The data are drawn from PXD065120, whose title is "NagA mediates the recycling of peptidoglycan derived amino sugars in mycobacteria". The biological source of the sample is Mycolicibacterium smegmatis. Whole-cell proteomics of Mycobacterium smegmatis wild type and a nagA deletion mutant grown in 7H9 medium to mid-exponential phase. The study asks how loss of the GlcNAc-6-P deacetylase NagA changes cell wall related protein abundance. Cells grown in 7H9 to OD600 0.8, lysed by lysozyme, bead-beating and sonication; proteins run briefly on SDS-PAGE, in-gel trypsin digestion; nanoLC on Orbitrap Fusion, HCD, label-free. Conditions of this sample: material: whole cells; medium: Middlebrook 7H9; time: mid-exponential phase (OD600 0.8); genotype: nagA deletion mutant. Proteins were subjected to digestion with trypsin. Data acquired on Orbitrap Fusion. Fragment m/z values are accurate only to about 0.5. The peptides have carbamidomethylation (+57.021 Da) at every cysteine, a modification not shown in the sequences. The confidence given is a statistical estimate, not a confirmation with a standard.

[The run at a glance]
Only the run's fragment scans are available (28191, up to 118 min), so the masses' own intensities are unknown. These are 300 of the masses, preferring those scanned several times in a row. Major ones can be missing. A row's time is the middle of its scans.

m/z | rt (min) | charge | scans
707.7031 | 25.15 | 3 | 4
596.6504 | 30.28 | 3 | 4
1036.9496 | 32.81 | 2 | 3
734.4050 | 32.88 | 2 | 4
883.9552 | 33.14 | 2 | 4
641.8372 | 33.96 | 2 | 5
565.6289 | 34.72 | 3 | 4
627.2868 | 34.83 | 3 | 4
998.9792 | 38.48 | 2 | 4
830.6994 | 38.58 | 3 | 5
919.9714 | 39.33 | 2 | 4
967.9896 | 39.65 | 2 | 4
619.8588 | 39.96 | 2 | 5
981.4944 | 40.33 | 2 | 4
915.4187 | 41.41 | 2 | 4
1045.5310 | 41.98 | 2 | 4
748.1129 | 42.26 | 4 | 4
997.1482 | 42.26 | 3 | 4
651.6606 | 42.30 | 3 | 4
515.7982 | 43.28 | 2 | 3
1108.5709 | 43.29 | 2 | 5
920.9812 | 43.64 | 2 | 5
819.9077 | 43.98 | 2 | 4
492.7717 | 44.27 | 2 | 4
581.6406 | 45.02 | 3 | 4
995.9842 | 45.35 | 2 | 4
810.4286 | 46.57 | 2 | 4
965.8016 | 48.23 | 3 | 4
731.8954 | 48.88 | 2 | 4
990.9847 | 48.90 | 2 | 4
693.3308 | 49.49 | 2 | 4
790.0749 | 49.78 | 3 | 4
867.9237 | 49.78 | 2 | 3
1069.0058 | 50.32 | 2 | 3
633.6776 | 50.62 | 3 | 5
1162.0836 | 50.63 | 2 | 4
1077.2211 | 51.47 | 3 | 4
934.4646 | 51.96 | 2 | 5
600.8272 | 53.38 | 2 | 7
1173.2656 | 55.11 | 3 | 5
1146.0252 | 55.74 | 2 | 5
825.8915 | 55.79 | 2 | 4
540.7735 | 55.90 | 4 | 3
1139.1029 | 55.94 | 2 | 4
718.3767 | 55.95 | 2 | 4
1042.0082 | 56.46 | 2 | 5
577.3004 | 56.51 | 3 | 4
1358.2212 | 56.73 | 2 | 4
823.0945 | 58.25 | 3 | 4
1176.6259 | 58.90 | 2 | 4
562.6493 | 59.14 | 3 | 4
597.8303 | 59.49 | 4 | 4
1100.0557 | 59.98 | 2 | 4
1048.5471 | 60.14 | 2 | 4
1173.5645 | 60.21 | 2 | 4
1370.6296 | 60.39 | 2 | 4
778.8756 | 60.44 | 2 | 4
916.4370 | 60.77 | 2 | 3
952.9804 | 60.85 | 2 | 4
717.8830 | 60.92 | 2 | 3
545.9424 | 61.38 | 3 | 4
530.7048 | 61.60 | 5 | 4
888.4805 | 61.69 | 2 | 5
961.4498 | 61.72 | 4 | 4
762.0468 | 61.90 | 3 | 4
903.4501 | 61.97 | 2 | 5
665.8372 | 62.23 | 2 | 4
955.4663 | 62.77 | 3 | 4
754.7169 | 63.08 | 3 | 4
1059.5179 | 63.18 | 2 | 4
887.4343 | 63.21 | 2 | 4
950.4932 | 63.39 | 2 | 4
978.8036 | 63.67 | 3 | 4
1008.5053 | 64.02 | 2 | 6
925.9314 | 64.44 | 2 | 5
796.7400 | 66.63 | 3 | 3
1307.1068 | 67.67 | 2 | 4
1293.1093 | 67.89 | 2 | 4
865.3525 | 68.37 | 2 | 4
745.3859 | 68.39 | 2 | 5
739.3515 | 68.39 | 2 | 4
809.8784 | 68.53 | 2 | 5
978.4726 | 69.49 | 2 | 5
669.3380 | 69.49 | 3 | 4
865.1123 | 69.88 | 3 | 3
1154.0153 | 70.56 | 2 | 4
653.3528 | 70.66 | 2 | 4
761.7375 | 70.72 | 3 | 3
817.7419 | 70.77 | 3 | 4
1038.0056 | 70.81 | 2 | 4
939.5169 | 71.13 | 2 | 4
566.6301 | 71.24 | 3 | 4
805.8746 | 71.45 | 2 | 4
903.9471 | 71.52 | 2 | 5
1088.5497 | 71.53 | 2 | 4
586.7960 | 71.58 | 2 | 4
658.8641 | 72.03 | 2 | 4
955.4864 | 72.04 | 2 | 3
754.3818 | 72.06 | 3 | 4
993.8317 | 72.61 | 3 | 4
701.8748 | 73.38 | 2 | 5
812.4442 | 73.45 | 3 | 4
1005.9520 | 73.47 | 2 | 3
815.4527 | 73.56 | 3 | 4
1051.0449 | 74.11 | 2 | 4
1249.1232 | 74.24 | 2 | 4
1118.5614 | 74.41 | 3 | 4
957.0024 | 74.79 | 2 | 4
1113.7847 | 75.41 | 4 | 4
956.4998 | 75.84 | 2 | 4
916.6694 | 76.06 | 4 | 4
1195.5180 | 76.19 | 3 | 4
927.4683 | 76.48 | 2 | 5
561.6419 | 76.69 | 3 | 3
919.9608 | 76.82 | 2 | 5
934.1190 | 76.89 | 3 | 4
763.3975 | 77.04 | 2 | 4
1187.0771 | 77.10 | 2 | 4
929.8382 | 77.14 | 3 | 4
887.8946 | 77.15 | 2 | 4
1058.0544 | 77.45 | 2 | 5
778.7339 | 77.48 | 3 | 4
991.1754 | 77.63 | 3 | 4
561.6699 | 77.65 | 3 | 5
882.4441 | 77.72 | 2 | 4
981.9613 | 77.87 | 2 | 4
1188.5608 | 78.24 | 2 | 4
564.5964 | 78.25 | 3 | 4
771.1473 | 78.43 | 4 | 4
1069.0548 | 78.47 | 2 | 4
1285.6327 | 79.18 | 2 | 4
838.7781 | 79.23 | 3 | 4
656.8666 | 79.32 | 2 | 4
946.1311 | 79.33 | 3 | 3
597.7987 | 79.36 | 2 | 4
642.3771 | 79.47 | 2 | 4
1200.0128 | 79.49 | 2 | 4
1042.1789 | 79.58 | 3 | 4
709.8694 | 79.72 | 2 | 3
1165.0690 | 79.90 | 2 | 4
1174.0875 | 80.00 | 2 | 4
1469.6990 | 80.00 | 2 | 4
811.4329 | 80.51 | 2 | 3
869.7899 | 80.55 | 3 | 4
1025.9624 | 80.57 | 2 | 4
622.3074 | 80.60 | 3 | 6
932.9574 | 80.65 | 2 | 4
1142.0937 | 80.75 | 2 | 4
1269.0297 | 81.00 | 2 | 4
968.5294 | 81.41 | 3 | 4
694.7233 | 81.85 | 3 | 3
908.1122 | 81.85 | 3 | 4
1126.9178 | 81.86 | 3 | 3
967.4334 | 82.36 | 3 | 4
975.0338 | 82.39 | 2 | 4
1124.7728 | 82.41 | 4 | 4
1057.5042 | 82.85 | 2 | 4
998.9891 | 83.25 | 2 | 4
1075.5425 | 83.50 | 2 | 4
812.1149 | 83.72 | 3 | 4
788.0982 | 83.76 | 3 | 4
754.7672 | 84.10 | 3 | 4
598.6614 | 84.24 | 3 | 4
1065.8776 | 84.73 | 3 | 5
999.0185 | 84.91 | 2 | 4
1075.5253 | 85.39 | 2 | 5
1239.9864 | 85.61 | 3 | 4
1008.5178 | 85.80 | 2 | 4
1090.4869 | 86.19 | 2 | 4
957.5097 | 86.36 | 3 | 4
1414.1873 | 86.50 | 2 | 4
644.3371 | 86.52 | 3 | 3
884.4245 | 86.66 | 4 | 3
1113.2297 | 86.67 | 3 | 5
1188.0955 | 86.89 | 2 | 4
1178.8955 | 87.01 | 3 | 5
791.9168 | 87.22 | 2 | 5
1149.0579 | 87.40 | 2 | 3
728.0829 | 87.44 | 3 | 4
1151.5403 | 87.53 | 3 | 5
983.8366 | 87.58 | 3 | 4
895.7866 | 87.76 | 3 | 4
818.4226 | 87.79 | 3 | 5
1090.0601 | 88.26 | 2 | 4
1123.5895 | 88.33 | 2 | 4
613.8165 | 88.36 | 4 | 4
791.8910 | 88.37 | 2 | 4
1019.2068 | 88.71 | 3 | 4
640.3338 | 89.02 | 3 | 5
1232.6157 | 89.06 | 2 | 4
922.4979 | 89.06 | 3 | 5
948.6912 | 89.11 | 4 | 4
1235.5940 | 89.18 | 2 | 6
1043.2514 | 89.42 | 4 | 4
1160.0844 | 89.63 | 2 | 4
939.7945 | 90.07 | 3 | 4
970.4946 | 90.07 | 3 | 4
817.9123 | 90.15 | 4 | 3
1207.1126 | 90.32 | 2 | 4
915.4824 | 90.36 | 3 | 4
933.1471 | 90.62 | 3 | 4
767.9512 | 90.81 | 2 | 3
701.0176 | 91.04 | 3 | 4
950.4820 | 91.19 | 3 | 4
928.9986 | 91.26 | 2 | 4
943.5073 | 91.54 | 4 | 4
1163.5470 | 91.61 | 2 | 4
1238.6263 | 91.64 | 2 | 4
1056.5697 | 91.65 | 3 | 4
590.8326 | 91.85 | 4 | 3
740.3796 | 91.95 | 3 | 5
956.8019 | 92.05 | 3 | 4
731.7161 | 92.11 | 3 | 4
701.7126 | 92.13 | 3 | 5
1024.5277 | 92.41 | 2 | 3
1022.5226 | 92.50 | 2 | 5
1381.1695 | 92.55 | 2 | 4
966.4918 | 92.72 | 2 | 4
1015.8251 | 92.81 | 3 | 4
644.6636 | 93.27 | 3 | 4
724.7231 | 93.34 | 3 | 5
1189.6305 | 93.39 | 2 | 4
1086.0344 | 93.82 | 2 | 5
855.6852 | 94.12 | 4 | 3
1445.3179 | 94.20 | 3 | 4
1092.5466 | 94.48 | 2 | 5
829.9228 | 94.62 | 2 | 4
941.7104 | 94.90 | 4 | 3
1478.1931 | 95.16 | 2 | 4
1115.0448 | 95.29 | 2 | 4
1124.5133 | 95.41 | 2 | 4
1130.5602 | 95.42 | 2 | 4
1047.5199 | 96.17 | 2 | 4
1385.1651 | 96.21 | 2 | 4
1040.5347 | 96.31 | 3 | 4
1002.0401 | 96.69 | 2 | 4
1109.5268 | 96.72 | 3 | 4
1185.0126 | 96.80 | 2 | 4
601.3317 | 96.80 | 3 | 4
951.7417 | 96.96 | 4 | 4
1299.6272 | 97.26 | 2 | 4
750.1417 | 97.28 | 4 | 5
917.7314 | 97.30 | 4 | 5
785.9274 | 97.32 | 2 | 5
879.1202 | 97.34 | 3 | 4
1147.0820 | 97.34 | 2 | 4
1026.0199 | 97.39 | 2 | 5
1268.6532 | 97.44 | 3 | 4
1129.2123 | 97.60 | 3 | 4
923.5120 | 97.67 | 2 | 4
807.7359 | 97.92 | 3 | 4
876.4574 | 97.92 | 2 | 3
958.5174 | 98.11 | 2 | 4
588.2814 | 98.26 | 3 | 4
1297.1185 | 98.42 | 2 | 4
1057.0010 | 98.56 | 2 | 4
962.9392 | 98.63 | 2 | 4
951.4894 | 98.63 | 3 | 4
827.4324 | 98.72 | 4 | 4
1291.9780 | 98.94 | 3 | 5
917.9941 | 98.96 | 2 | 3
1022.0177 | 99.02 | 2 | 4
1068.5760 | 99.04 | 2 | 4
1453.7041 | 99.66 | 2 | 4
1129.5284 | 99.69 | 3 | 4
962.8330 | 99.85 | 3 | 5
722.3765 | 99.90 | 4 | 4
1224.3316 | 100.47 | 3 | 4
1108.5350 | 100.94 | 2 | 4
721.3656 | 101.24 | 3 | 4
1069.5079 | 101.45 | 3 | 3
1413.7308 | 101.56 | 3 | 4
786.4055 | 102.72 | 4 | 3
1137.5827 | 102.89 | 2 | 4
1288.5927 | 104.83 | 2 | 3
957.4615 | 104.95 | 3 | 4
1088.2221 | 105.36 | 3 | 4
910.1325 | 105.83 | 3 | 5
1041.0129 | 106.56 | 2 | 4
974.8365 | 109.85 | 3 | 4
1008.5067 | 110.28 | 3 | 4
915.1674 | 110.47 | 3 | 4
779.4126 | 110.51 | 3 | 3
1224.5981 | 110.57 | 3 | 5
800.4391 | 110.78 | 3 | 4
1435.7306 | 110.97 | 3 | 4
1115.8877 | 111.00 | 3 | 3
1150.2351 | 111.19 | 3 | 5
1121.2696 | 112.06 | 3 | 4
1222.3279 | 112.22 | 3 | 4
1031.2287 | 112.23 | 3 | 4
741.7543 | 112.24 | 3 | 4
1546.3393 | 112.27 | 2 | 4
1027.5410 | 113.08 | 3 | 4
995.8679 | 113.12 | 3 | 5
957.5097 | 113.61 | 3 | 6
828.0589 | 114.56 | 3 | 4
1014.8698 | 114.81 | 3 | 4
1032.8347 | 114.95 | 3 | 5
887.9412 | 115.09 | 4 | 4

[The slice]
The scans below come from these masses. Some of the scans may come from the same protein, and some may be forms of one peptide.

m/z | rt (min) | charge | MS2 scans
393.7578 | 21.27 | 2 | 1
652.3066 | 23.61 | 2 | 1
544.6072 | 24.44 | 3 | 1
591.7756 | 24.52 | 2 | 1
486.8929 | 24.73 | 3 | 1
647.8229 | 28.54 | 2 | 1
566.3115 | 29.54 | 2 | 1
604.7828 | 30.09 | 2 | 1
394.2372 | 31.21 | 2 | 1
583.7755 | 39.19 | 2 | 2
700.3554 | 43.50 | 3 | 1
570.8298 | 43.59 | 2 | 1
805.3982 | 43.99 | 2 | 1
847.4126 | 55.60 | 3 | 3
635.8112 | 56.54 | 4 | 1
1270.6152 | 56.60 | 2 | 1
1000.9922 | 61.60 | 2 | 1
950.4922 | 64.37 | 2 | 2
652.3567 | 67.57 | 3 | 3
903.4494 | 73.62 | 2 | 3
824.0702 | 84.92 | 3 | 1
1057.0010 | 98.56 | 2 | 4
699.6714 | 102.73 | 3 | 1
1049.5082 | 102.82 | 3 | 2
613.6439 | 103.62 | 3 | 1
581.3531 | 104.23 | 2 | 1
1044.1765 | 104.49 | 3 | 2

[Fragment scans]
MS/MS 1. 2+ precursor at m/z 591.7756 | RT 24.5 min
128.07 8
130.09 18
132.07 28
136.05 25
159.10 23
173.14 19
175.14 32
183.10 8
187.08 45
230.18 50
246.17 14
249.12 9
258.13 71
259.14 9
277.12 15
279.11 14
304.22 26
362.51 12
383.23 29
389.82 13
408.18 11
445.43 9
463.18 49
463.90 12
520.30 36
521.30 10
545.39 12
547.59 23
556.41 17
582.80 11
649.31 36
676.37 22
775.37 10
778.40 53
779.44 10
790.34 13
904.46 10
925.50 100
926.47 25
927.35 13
Fragment matches:
- 175.14: y1 +R
- 246.17: y2 +A
- 383.23: y3 +H
- 520.30: y4 +H
- 649.31: y5 +E
- 778.40: y6 +E
- 389.82: y6^2
- 925.50: y7 +F
- 463.18: y7^2
- 556.41: y8^2 +W
- 258.13: b2 +AW
- 230.18: a2
- 582.80: prec-18^2
- 159.10: imm(W)
- 521.30: y4 M+1
- 779.44: y6 M+1
- 926.47: y7 M+1
Ranked matches:
1. AWFEEHHAR (0.99)
Protein: Cis-3-chloroacrylic acid dehalogenase, putative (MSMEG_3359, A0QXM8)

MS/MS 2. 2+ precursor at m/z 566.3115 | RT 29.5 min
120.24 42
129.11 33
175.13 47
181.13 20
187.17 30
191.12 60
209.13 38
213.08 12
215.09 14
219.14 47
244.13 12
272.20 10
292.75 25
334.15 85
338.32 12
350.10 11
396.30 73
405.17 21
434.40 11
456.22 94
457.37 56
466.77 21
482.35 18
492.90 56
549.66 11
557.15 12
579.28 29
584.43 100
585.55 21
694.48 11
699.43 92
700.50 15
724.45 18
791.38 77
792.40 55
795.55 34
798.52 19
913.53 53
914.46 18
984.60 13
Fragment matches:
- 175.13: y1 +R
- 456.22: y4 +PLA
- 584.43: y5 +K
- 292.75: y5^2
- 699.43: y6 +D
- 798.52: y7 +V
- 913.53: y8 +D
- 984.60: y9 +A
- 492.90: y9^2
- 219.14: b2 +FA
- 334.15: b3 +D
- 191.12: a2
- 405.17: a4
- 557.15: prec-18^2
- 585.55: y5 M+1
- 700.50: y6 M+1
- 914.46: y8 M+1
Ranked matches:
1. FADVDKPLAR (0.99)
Protein: DNA repair protein RecN (recN, I7G3I8)

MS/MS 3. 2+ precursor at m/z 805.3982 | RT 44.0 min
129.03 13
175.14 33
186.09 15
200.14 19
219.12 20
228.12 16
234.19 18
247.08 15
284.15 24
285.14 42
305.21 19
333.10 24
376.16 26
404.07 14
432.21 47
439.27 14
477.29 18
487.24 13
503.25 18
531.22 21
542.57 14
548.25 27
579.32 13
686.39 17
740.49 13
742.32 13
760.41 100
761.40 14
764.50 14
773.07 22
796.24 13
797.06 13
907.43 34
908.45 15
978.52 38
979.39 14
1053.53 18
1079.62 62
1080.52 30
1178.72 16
Fragment matches:
- 234.19: y2 +SK
- 305.21: y3 +A
- 376.16: y4 +A
- 477.29: y5 +T
- 548.25: y6 +A
- 760.41: y8 +PD
- 907.43: y9 +F
- 978.52: y10 +A
- 1079.62: y11 +T
- 1178.72: y12 +V
- 285.14: b3 +VGQ
- 432.21: b4 +M(ox)
- 531.22: b5 +V
- 742.32: y8-18
- 686.39: b7-17
- 503.25: a5
- 129.03: a2 or y1-18
- 796.24: prec-18^2
- 761.40: y8 M+1
- 908.45: y9 M+1
- 979.39: y10 M+1
- 1080.52: y11 M+1
Ranked matches:
1. VGQM(ox)VTAFPDATAASK (0.99)
Protein: Probable serine/threonine-protein kinase PknH, putative (MSMEG_4595, A0R125)

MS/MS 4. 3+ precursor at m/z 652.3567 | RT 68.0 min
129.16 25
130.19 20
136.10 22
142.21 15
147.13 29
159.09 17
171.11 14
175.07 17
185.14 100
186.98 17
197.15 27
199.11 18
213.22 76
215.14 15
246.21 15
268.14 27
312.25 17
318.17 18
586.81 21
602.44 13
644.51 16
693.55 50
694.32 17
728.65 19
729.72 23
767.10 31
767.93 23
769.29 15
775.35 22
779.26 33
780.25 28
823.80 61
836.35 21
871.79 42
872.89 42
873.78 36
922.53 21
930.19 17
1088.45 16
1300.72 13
Fragment matches:
- 175.07: y1 +R
- 602.44: y5
- 644.51: y12^2
- 728.65: y14^2 +AP
- 779.26: y15^2 +T
- 215.14: b2 +IT
- 197.15: b2-18
- 268.14: b3-18
Ranked matches:
1. ITALTAPLSAADIDEAARR (0.90)
Protein: L-threonine dehydratase (ilvA, I7FDH8)

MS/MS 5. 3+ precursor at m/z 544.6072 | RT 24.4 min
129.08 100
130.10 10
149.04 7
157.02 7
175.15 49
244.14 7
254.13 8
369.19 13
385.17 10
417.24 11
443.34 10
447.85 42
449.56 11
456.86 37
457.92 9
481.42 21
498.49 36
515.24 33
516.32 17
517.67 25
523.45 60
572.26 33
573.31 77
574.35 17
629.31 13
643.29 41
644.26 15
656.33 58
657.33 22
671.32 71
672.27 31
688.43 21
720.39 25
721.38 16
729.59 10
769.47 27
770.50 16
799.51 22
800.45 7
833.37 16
Fragment matches:
- 175.15: y1 +R
- 369.19: y3 +GH
- 516.32: y4 +F
- 573.31: y5 +G
- 720.39: y6 +M(ox)
- 833.37: y7 +L
- 417.24: y7^2
- 481.42: y8^2 +K
- 515.24: b4
- 572.26: b5 +G
- 671.32: b6 +V
- 799.51: b7 +K
- 456.86: b8^2 +L
- 729.59: b13^2
- 254.13: b2-17
- 447.85: b8-18^2
- 574.35: y5 M+1
- 672.27: b6 M+1
- 800.45: b7 M+1
Ranked matches:
1. NREDGVKLM(ox)GFGHR (0.99)
Protein: Citrate synthase (gltA, A0R417)

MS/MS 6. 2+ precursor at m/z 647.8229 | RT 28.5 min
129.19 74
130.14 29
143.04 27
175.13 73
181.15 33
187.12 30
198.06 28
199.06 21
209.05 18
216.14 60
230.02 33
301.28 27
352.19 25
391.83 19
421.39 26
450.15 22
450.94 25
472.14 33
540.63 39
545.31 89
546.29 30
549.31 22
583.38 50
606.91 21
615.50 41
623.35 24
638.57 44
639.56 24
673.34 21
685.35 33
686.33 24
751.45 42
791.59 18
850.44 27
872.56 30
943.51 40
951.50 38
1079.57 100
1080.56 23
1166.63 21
Fragment matches:
- 549.31: y4
- 751.45: y6 +SD
- 850.44: y7 +V
- 1079.57: y10 +GGD
- 540.63: y10^2
- 216.14: b2 +SQ
- 129.19: y1-18
- 198.06: b2-18
- 638.57: prec-18^2
- 1080.56: y10 M+1
Ranked matches:
1. SQGGDVSDFVRK (0.90)
Protein: Citrate synthase (gltA, A0R417)

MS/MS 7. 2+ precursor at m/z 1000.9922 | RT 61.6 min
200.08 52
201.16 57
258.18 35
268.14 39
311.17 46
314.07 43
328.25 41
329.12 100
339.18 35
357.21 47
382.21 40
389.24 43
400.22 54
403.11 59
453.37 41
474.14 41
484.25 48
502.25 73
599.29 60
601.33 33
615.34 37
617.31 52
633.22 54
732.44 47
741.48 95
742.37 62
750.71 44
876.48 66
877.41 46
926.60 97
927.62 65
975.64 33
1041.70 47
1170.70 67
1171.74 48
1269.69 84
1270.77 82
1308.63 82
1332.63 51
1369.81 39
Fragment matches:
- 389.24: y3 +IEK
- 502.25: y4 +L
- 617.31: y5 +D
- 732.44: y6 +D
- 876.48: y8 +GS
- 975.64: y9 +V
- 201.16: b2 +AE
- 329.12: b3 +Q
- 400.22: b4 +A
- 599.29: b6 +QA
- 1269.69: b14
- 311.17: b3-18
- 382.21: b4-18
- 877.41: y8 M+1
- 1270.77: b14 M+1
Ranked matches:
1. AEQAQAAGADIVGSDDLIEK (0.99)
Protein: Large ribosomal subunit protein uL1 (rplA, A0QS46)

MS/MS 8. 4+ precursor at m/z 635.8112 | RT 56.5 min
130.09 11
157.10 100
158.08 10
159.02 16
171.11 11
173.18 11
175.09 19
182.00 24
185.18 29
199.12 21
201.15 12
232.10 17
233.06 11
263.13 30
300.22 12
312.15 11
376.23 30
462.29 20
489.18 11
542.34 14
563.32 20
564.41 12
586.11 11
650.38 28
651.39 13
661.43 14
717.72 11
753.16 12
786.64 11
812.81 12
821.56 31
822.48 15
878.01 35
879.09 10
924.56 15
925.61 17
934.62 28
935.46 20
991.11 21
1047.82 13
Fragment matches:
- 175.09: y1 +R
- 462.29: y4 +STV
- 563.32: y5 +T
- 650.38: y6 +S
- 924.56: y8 +NC
- 753.16: y13^2
- 821.56: y14^2 +H
- 878.01: y15^2 +L
- 934.62: y16^2 +I
- 991.11: y17^2 +L
- 1047.82: y18^2 +L
- 185.18: b2 +AL
- 300.22: b3 +D
- 925.61: y16-18^2
- 542.34: b5-18
- 157.10: y1-18 or a2
- 651.39: y6 M+1
Ranked matches:
1. ALDM(ox)LLILHADHEQNCSTSTVR (0.99)
Protein: Citrate synthase (gltA, A0R417)

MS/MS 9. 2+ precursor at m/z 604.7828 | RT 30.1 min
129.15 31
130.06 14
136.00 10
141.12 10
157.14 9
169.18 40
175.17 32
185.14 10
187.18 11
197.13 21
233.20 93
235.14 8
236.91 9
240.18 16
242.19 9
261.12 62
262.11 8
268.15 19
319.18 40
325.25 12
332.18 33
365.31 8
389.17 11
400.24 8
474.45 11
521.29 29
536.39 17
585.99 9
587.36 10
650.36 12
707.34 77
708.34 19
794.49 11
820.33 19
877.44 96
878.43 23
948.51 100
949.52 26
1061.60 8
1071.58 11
Fragment matches:
- 175.17: y1 +R
- 319.18: y3 +SG
- 521.29: y5 +SD
- 650.36: y6 +E
- 707.34: y7 +G
- 820.33: y8 +L
- 877.44: y9 +G
- 948.51: y10 +A
- 1061.60: y11 +L
- 261.12: b2 +M(ox)L
- 332.18: b3 +A
- 389.17: b4 +G
- 157.14: y1-18
- 233.20: a2
- 708.34: y7 M+1
- 878.43: y9 M+1
- 949.52: y10 M+1
Ranked matches:
1. M(ox)LAGLGESDSGR (0.99)
Protein: DNA repair protein RecN (recN, I7G3I8)

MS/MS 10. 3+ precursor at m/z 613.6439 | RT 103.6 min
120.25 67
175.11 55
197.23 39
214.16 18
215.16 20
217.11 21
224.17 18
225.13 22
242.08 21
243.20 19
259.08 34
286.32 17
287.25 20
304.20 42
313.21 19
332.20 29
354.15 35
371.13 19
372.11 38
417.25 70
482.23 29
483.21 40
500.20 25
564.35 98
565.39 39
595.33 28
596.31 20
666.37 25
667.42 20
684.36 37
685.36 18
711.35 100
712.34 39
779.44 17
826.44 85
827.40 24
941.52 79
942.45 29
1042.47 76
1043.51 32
Fragment matches:
- 175.11: y1 +R
- 304.20: y2 +E
- 417.25: y3 +I
- 564.35: y4 +F
- 711.35: y5 +F
- 826.44: y6 +D
- 941.52: y7 +D
- 1042.47: y8 +T
- 242.08: b2 +QL
- 371.13: b3 +E
- 500.20: b4 +E
- 684.36: b6 +IA
- 224.17: b2-18
- 225.13: b2-17
- 354.15: b3-17
- 482.23: b4-18
- 483.21: b4-17
- 595.33: b5-18
- 666.37: b6-18
- 779.44: b7-18
- 214.16: a2
- 120.25: imm(F)
- 565.39: y4 M+1
- 685.36: b6 M+1
- 712.34: y5 M+1
- 827.40: y6 M+1
- 942.45: y7 M+1
- 1043.51: y8 M+1
Ranked matches:
1. QLEEIALTDDFFIER (0.99)
Protein: Citrate synthase (gltA, A0R417)

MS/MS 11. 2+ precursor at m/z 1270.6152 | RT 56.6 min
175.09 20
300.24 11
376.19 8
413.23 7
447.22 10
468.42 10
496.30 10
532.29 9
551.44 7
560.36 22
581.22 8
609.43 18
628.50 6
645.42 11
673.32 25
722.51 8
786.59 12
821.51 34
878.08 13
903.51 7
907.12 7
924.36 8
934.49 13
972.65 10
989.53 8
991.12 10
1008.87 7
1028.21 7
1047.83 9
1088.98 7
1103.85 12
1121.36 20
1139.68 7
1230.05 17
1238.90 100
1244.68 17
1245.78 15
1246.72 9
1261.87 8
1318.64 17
The same neutral mass as scan 8, at another charge and at about the same time. The peaks in common include that scan's b3, y1, y8, y14^2, y15^2, y16^2, y17^2 and y18^2.
Fragment matches:
- 175.09: y1 +R
- 924.36: y8
- 1318.64: y11 +HEQ
- 821.51: y14^2 +HAD
- 878.08: y15^2 +L
- 934.49: y16^2 +I
- 991.12: y17^2 +L
- 1047.83: y18^2 +L
- 1121.36: y19^2 +M(ox)
- 300.24: b3 +ALD
- 447.22: b4 +M(ox)
- 560.36: b5 +L
- 673.32: b6 +L
- 786.59: b7 +I
- 989.53: b17^2
- 532.29: a5
- 645.42: a6
- 1261.87: prec-18^2
Ranked matches:
1. ALDM(ox)LLILHADHEQNCSTSTVR (0.90)
Protein: Citrate synthase (gltA, A0R417)

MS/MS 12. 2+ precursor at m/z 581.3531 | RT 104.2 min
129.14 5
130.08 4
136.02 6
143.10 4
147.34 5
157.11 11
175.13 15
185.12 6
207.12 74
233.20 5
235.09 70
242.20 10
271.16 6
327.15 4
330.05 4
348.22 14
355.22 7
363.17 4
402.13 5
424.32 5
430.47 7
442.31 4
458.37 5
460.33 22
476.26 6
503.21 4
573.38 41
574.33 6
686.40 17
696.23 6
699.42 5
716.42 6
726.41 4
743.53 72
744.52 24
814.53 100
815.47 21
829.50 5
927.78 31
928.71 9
Fragment matches:
- 175.13: y1 +R
- 460.33: y4 +ATL
- 573.38: y5 +L
- 686.40: y6 +I
- 743.53: y7 +G
- 814.53: y8 +A
- 927.78: y9 +I
- 235.09: b2 +SF
- 348.22: b3 +I
- 476.26: b5 +AG
- 157.11: y1-18
- 271.16: y2-17
- 442.31: y4-18
- 726.41: y7-17
- 330.05: b3-18
- 458.37: b5-18
- 207.12: a2
- 574.33: y5 M+1
- 744.52: y7 M+1
- 815.47: y8 M+1
- 928.71: y9 M+1
Ranked matches:
1. SFIAGILATLR (0.99)
Protein: Gamma-glutamylisopropylamide synthetase (MSMEG_2595, A0QVJ4)

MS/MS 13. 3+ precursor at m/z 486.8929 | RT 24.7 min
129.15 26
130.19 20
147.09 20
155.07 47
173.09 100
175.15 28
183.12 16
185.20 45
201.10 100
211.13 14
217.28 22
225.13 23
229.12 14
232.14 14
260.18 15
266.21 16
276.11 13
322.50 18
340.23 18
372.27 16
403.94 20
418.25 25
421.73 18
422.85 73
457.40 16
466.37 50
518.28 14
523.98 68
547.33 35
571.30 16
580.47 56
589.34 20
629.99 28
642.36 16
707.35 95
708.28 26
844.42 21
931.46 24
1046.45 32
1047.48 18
Fragment matches:
- 175.15: y1 +R
- 232.14: y2 +G
- 418.25: y4 +SV
- 547.33: y5 +E
- 707.35: y6 +C
- 844.42: y7 +H
- 422.85: y7^2
- 931.46: y8 +S
- 466.37: y8^2
- 1046.45: y9 +D
- 523.98: y9^2
- 580.47: y10^2 +L
- 629.99: y11^2 +V
- 201.10: b2 +AE
- 571.30: y10-18^2
- 183.12: b2-18
- 173.09: a2
- 708.28: y6 M+1
- 1047.48: y9 M+1
Ranked matches:
1. AEVLDSHCESVGR (0.99)
Protein: Coenzyme F420-dependent N5 N10-methylene tetrahydromethanopterin reductase-like protein (MSMEI_6722, I7FVZ5)

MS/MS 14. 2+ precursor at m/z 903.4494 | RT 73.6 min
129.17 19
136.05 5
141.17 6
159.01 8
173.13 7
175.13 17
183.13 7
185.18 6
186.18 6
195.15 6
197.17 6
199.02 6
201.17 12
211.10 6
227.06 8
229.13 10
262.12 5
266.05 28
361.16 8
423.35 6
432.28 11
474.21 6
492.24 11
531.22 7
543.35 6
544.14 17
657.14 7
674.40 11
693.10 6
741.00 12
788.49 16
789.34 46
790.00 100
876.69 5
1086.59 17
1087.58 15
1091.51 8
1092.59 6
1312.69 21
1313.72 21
Fragment matches:
- 175.13: y1 +R
- 474.21: y4 +VAE
- 674.40: y6 +AE
- 789.34: y7 +D
- 1086.59: y10 +PLS
- 544.14: y10^2
- 1312.69: y12 +PE
- 657.14: y12^2
- 741.00: y14^2 +PA
- 229.13: b2 +DL
- 423.35: b4 +PP
- 211.10: b2-18
- 201.17: a2
- 1087.58: y10 M+1
- 1313.72: y12 M+1
Ranked matches:
1. DLPPAPEPLSDAEVAER (0.99)
Protein: ATP/GTP-binding integral membrane protein (MSMEG_2788, A0QW31)

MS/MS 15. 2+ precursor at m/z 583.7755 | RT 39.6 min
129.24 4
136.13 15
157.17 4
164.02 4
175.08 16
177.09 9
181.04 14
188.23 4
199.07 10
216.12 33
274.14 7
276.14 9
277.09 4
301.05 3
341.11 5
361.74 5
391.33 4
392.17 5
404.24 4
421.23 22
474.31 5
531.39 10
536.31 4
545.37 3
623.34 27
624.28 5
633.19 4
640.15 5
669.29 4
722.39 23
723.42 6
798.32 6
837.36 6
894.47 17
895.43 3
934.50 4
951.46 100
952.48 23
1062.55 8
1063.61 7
Against scan 6, the neutral mass is about 128.09 Da lighter. Shared peaks include that scan's b2. Moved by the same mass: that scan's y4 to 421.23 (y3 here), y6 to 623.34 (y5 here), y7 to 722.39 (y6 here), y10 to 951.46 (y9 here).
Fragment matches:
- 175.08: y1 +R
- 274.14: y2 +V
- 421.23: y3 +F
- 536.31: y4 +D
- 623.34: y5 +S
- 722.39: y6 +V
- 361.74: y6^2
- 837.36: y7 +D
- 894.47: y8 +G
- 951.46: y9 +G
- 216.12: b2 +SQ
- 157.17: y1-18
- 404.24: y3-17
- 934.50: y9-17
- 1062.55: y10-17
- 531.39: y10-18^2
- 199.07: b2-17
- 188.23: a2
- 624.28: y5 M+1
- 723.42: y6 M+1
- 895.43: y8 M+1
- 952.48: y9 M+1
Ranked matches:
1. SQGGDVSDFVR (0.99)
Protein: Citrate synthase (gltA, A0R417)

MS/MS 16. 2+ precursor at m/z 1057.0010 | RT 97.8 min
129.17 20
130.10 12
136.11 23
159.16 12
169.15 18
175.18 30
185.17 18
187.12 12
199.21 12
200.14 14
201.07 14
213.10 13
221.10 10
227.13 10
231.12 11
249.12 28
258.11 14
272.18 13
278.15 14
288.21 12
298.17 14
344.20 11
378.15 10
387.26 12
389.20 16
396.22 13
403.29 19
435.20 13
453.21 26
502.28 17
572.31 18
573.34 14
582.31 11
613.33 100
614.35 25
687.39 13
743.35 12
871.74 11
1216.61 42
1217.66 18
Fragment matches:
- 175.18: y1 +R
- 387.26: y3 +IV
- 613.33: y5 +PE
- 1216.61: y10
- 249.12: b2 +M(ox)T
- 396.22: b3 +F
- 453.21: b4 +G
- 231.12: b2-18
- 378.15: b3-18
- 435.20: b4-18
- 582.31: b5-18
- 221.10: a2
- 572.31: a5
- 136.11: imm(Y)
- 614.35: y5 M+1
- 1217.66: y10 M+1
Ranked matches:
1. M(ox)TFGFPAEPYEVDPEIVR (0.90)
Protein: Citrate synthase (gltA, A0R417)

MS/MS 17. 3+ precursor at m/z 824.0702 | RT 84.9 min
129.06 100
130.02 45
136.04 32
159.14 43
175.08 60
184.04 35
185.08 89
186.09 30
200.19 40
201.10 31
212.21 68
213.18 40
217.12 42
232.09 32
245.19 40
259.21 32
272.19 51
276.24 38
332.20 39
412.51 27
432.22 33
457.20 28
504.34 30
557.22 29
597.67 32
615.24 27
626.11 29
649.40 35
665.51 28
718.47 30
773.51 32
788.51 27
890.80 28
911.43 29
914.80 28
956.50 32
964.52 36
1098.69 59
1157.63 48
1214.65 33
Fragment matches:
- 332.20: y3 +NAK
- 890.80: y8
- 718.47: y12^2
- 276.24: b2 +M(ox)K
- 129.06: y1-18
- 200.19: y2-18
- 649.40: y6 or b5
- 911.43: b15^2 or y16^2
- 159.14: imm(W)
Ranked matches:
1. M(ox)KPFEEISGDEWDKLFAVNAK (0.90)
Protein: Short-chain dehydrogenase/reductase SDR (MSMEI_2476, I7G8P9)

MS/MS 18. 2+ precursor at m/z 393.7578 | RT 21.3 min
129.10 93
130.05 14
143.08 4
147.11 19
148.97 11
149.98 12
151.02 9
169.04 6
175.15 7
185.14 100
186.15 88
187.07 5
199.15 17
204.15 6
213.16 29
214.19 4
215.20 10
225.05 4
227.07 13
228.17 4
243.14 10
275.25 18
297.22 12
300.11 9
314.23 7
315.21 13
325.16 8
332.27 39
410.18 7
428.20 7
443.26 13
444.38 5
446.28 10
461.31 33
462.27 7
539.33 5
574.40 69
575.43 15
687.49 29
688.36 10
Fragment matches:
- 147.11: y1 +K
- 275.25: y2 +K
- 332.27: y3 +G
- 461.31: y4 +E
- 574.40: y5 +L
- 687.49: y6 +L
- 213.16: b2 +VL
- 129.10: y1-18
- 314.23: y3-18
- 315.21: y3-17
- 443.26: y4-18
- 185.14: a2
- 462.27: y4 M+1
- 575.43: y5 M+1
- 688.36: y6 M+1
Ranked matches:
1. VLLEGKK (0.99)
Protein: Small ribosomal subunit protein uS7 (rpsG, A0QS97)

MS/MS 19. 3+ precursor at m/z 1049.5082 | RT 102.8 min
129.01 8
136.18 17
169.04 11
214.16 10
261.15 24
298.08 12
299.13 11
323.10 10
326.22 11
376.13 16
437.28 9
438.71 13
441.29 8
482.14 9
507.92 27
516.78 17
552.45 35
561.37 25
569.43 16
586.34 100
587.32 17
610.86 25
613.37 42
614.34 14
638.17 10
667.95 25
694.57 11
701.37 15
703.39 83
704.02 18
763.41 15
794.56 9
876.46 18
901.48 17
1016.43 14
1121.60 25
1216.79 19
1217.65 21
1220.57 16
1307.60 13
Fragment matches:
- 261.15: y2 +NK
- 376.13: y3 +D
- 586.34: y5 +PL
- 701.37: y6 +D
- 901.48: y8 +SL
- 1016.43: y9 +D
- 1307.60: y11 +YQ
- 323.10: b3 +NAH
- 763.41: b7
- 876.46: b8 +L
- 438.71: b8^2
- 1121.60: b11 +SSA
- 561.37: b11^2
- 1220.57: b12 +V
- 610.86: b12^2
- 667.95: b13^2 +N
- 703.39: b14^2 +A
- 169.04: b2-17
- 552.45: b11-18^2
- 694.57: b14-18^2
- 794.56: b16-18^2
- 136.18: imm(Y)
- 587.32: y5 M+1
Ranked matches:
1. NAHPM(ox)PVLSSAVNALSAYYQDSLDPLDNK (0.99)
Protein: Citrate synthase (gltA, A0R417)

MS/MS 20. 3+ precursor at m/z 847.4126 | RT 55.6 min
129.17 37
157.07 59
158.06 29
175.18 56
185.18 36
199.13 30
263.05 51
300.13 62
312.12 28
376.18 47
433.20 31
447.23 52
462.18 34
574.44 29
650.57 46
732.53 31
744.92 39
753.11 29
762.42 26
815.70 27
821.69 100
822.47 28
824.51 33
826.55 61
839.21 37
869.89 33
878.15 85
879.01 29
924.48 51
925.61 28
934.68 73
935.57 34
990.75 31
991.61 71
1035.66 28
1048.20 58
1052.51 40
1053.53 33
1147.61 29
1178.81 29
Same neutral mass as scan 11, in a different charge state. Recurring here: scan 11's b3, b4, y1, y8, y14^2, y15^2 and y16^2.
Fragment matches:
- 175.18: y1 +R
- 462.18: y4 +STV
- 650.57: y6 +ST
- 924.48: y8 +NC
- 1052.51: y9 +Q
- 753.11: y13^2
- 821.69: y14^2 +H
- 878.15: y15^2 +L
- 934.68: y16^2 +I
- 1178.81: y20^2
- 185.18: b2 +AL
- 300.13: b3 +D
- 447.23: b4 +M(ox)
- 744.92: b13^2
- 157.07: y1-18 or a2
- 925.61: y8 M+1
- 1053.53: y9 M+1
Ranked matches:
1. ALDM(ox)LLILHADHEQNCSTSTVR (0.99)
Protein: Citrate synthase (gltA, A0R417)

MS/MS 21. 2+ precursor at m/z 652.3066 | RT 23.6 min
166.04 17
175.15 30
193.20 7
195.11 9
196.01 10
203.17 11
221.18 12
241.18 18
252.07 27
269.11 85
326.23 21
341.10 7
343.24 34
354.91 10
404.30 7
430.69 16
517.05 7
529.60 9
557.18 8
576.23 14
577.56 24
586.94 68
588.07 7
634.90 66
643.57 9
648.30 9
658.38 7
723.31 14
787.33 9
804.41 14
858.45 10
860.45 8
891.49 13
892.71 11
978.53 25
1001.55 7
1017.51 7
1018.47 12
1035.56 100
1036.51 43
Fragment matches:
- 175.15: y1 +R
- 648.30: y6
- 804.41: y8 +GV
- 891.49: y9 +S
- 978.53: y10 +S
- 1035.56: y11 +G
- 586.94: y12^2 +H
- 269.11: b2 +MH
- 326.23: b3 +G
- 557.18: b6 +SSG
- 787.33: y8-17
- 1017.51: y11-18
- 1018.47: y11-17
- 252.07: b2-17
- 241.18: a2
- 643.57: prec-18^2
- 1036.51: y11 M+1
Ranked matches:
1. MHGSSGVASLSDR (0.99)
Protein: ATP/GTP-binding integral membrane protein (MSMEG_2788, A0QW31)

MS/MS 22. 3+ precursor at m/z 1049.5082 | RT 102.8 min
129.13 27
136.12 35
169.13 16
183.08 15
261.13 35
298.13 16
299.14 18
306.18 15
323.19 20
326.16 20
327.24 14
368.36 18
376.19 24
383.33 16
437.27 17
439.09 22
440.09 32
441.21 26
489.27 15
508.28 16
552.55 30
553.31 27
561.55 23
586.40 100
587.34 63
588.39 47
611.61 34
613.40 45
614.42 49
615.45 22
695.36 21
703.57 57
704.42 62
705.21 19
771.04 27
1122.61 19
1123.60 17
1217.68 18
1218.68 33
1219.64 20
Same precursor as scan 19 and at about the same time. Recurring here: that scan's b3, b8^2, b11^2, b14^2, y2, y3 and y5.
Fragment matches:
- 261.13: y2 +NK
- 376.19: y3 +D
- 489.27: y4 +L
- 586.40: y5 +P
- 323.19: b3 +NAH
- 439.09: b8^2
- 561.55: b11^2 +SSA
- 703.57: b14^2 +VNA
- 129.13: y1-18
- 169.13: b2-17
- 306.18: b3-17
- 136.12: imm(Y)
Ranked matches:
1. NAHPM(ox)PVLSSAVNALSAYYQDSLDPLDNK (0.90)
Protein: Citrate synthase (gltA, A0R417)

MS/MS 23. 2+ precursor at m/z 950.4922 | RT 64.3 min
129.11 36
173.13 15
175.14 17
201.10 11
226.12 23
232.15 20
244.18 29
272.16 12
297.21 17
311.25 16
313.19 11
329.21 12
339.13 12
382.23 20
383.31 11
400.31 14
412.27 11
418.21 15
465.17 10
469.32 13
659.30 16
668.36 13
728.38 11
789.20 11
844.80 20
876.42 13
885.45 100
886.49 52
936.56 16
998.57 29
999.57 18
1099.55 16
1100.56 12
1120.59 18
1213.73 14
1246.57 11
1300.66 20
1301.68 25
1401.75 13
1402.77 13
Fragment matches:
- 175.14: y1 +R
- 232.15: y2 +G
- 418.21: y4 +GE
- 659.30: y6 +QL
- 885.45: y8 +PE
- 998.57: y9 +L
- 1099.55: y10 +T
- 1300.66: y12 +SN
- 1401.75: y13 +T
- 244.18: b3 +GVS
- 226.12: b3-18
- 339.13: b4-18
- 129.11: a2
- 329.21: a4
- 400.31: a5
- 886.49: y8 M+1
- 999.57: y9 M+1
- 1100.56: y10 M+1
- 1402.77: y13 M+1
Ranked matches:
1. GVSIAATSNTLPEQLGEGR (0.99)
Protein: ATP/GTP-binding integral membrane protein (MSMEG_2788, A0QW31)

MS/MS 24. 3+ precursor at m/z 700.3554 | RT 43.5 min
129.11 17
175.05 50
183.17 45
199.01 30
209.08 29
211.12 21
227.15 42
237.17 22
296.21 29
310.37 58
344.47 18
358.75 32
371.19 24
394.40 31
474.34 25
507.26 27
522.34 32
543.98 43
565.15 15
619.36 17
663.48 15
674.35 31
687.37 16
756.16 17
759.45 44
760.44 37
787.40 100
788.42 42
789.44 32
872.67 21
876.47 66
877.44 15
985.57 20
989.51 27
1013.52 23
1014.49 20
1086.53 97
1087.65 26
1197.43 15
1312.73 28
Compared with scan 14, this peptide measures about 293.16 Da heavier. Recurring here: scan 14's y1, y4, y6, y10, y10^2 and y12. Moved by the same mass: scan 14's b2 to 522.34 (b4 here).
Fragment matches:
- 175.05: y1 +R
- 474.34: y4 +VAE
- 674.35: y6 +AE
- 876.47: y8 +SD
- 989.51: y9 +L
- 1086.53: y10 +P
- 543.98: y10^2
- 1312.73: y12 +PE
- 522.34: b4
- 619.36: b5 +P
- 310.37: b5^2
- 358.75: b6^2 +P
- 787.40: b7 +A
- 394.40: b7^2
- 1013.52: b9 +PE
- 507.26: b9^2
- 371.19: b10^3 +P
- 759.45: a7
- 985.57: a9
- 788.42: b7 M+1
- 877.44: y8 M+1
- 1087.65: y10 M+1
Ranked matches:
1. HRDLPPAPEPLSDAEVAER (0.99)
Protein: ATP/GTP-binding integral membrane protein (MSMEG_2788, A0QW31)

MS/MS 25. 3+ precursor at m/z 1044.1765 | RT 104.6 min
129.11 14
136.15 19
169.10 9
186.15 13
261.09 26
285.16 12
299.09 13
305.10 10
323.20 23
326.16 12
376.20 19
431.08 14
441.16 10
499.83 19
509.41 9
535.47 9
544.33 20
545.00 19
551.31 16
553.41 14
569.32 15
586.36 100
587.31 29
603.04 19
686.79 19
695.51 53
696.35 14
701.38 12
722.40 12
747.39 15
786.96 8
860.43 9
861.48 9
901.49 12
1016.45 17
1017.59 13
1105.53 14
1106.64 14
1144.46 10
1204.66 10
Relative to scan 19, this peptide measures about 16.00 Da lighter. The peaks in common include that scan's b3, y2, y3, y5, y6, y8 and y9. Shifted by that mass, divided by the ion's charge: that scan's b7 to 747.39, b8 to 860.43, b11 to 1105.53, b11^2 to 553.41, b12 to 1204.66.
Fragment matches:
- 261.09: y2 +NK
- 376.20: y3 +D
- 586.36: y5 +PL
- 701.38: y6 +D
- 901.49: y8 +SL
- 1016.45: y9 +D
- 1144.46: y10 +Q
- 186.15: b2 +NA
- 323.20: b3 +H
- 551.31: b5 +PM
- 747.39: b7 +PV
- 860.43: b8 +L
- 1105.53: b11 +SSA
- 553.41: b11^2
- 1204.66: b12 +V
- 603.04: b12^2
- 695.51: b14^2 +NA
- 129.11: y1-18
- 569.32: y5-17
- 169.10: b2-17
- 305.10: b3-18
- 136.15: imm(Y)
- 587.31: y5 M+1
- 1017.59: y9 M+1
Ranked matches:
1. NAHPMPVLSSAVNALSAYYQDSLDPLDNK (0.99)
Protein: Citrate synthase (gltA, A0R417)

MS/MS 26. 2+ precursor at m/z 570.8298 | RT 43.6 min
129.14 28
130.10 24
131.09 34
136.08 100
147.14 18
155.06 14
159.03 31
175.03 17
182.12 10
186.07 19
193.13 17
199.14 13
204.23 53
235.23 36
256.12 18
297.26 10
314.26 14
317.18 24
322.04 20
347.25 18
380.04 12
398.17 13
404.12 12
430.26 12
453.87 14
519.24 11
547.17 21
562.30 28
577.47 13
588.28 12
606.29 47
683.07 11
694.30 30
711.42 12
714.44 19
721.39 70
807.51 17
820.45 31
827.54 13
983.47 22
Fragment matches:
- 147.14: y1 +K
- 204.23: y2 +G
- 317.18: y3 +I
- 430.26: y4 +I
- 577.47: y5 +F
- 714.44: y6 +H
- 827.54: y7 +L
- 314.26: b3 +QAN
- 711.42: b6 +LHF
- 129.14: y1-18
- 186.07: y2-18
- 182.12: b2-18
- 297.26: b3-17
- 547.17: b5-17
- 694.30: b6-17
- 807.51: b7-17
Ranked matches:
1. QANLHFIIGK (0.99)
Protein: Large ribosomal subunit protein uL1 (rplA, A0QS46)

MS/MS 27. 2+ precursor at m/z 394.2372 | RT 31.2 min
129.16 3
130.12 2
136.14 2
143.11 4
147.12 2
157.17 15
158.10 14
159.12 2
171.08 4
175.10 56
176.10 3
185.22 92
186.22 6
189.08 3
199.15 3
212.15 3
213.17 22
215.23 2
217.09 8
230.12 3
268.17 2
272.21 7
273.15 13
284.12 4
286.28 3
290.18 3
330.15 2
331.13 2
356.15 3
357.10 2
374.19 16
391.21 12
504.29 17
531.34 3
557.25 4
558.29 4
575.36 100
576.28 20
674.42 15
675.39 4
Fragment matches:
- 175.10: y1 +R
- 290.18: y2 +D
- 391.21: y3 +T
- 504.29: y4 +L
- 575.36: y5 +A
- 674.42: y6 +V
- 213.17: b2 +LV
- 284.12: b3 +A
- 157.17: y1-18
- 272.21: y2-18
- 273.15: y2-17
- 374.19: y3-17
- 557.25: y5-18
- 558.29: y5-17
- 185.22: a2
- 576.28: y5 M+1
- 675.39: y6 M+1
Ranked matches:
1. LVALTDR (0.99)
Protein: ATP/GTP-binding integral membrane protein (MSMEG_2788, A0QW31)

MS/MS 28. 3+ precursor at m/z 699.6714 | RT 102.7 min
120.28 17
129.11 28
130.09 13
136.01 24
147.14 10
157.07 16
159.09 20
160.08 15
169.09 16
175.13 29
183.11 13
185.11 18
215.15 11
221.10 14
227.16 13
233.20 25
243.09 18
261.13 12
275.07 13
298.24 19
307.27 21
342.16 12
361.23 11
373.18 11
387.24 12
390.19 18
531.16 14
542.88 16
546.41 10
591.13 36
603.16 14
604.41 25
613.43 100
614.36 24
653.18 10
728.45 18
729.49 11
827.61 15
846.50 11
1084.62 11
Against scan 16, this peptide measures about 16.00 Da lighter. Shared peaks include scan 16's y1, y3 and y5. Shifted by that mass: scan 16's b2 to 233.20.
Fragment matches:
- 175.13: y1 +R
- 387.24: y3 +IV
- 613.43: y5 +PE
- 307.27: y5^2
- 728.45: y6 +D
- 827.61: y7 +V
- 233.20: b2 +MT
- 157.07: y1-18
- 215.15: b2-18
- 120.28: imm(F)
- 136.01: imm(Y)
- 614.36: y5 M+1
- 729.49: y6 M+1
Ranked matches:
1. MTFGFPAEPYEVDPEIVR (0.90)
Protein: Citrate synthase (gltA, A0R417)

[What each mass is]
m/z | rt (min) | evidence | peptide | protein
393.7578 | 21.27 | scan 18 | VLLEGKK | rpsG
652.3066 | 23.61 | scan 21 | MHGSSGVASLSDR | ATP/GTP-binding integral membrane protein (A0QW31)
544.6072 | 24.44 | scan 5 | NREDGVKLM(ox)GFGHR | gltA
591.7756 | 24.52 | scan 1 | AWFEEHHAR | Cis-3-chloroacrylic acid dehalogenase, putative (A0QXM8)
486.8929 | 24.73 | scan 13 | AEVLDSHCESVGR | Coenzyme F420-dependent N5 N10-methylene tetrahydromethanopterin reductase-like protein (I7FVZ5)
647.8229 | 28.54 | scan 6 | SQGGDVSDFVRK | gltA
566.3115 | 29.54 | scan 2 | FADVDKPLAR | recN
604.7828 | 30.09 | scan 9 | M(ox)LAGLGESDSGR | recN
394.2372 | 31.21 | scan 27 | LVALTDR | ATP/GTP-binding integral membrane protein (A0QW31)
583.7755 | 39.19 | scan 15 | SQGGDVSDFVR | gltA
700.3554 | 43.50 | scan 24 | HRDLPPAPEPLSDAEVAER | ATP/GTP-binding integral membrane protein (A0QW31)
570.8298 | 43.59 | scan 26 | QANLHFIIGK | rplA
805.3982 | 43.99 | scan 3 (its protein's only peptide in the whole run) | VGQM(ox)VTAFPDATAASK | Probable serine/threonine-protein kinase PknH, putative (A0R125) (rests on one peptide)
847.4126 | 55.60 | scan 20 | ALDM(ox)LLILHADHEQNCSTSTVR | gltA
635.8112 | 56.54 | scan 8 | ALDM(ox)LLILHADHEQNCSTSTVR | gltA
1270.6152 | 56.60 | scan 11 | ALDM(ox)LLILHADHEQNCSTSTVR | gltA
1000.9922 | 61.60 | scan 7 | AEQAQAAGADIVGSDDLIEK | rplA
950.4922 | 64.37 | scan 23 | GVSIAATSNTLPEQLGEGR | ATP/GTP-binding integral membrane protein (A0QW31)
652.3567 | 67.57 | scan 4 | ITALTAPLSAADIDEAARR | ilvA
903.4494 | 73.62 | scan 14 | DLPPAPEPLSDAEVAER | ATP/GTP-binding integral membrane protein (A0QW31)
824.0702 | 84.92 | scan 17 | M(ox)KPFEEISGDEWDKLFAVNAK | Short-chain dehydrogenase/reductase SDR (I7G8P9)
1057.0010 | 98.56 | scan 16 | M(ox)TFGFPAEPYEVDPEIVR | gltA
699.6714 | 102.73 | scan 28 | MTFGFPAEPYEVDPEIVR | gltA
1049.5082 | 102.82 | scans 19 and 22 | NAHPM(ox)PVLSSAVNALSAYYQDSLDPLDNK | gltA
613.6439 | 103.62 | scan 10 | QLEEIALTDDFFIER | gltA
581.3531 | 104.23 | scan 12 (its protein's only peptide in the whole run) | SFIAGILATLR | Gamma-glutamylisopropylamide synthetase (A0QVJ4) (rests on one peptide)
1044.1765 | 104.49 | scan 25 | NAHPMPVLSSAVNALSAYYQDSLDPLDNK | gltA

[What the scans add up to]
- Scans 2 and 9: 2 peptides of DNA repair protein RecN (recN, I7G3I8). These scans cover residues 156-165 and 559-570 of its 590 residues.
- Scans 5, 6, 8, 10, 11, 15, 16, 19, 20, 22, 25 and 28: 7 peptides of Citrate synthase (gltA, A0R417). These scans cover residues 134-162, 207-246, 287-298, 301-314 and 349-363 of its 434 residues.
- Scans 7 and 26: 2 peptides of Large ribosomal subunit protein uL1 (rplA, A0QS46). These scans cover residues 84-103 and 168-177 of its 235 residues.
- Scans 14, 21, 23, 24 and 27: 5 peptides of ATP/GTP-binding integral membrane protein (MSMEG_2788, A0QW31). These scans cover residues 1-13, 170-188, 217-235 and 289-295 of its 345 residues.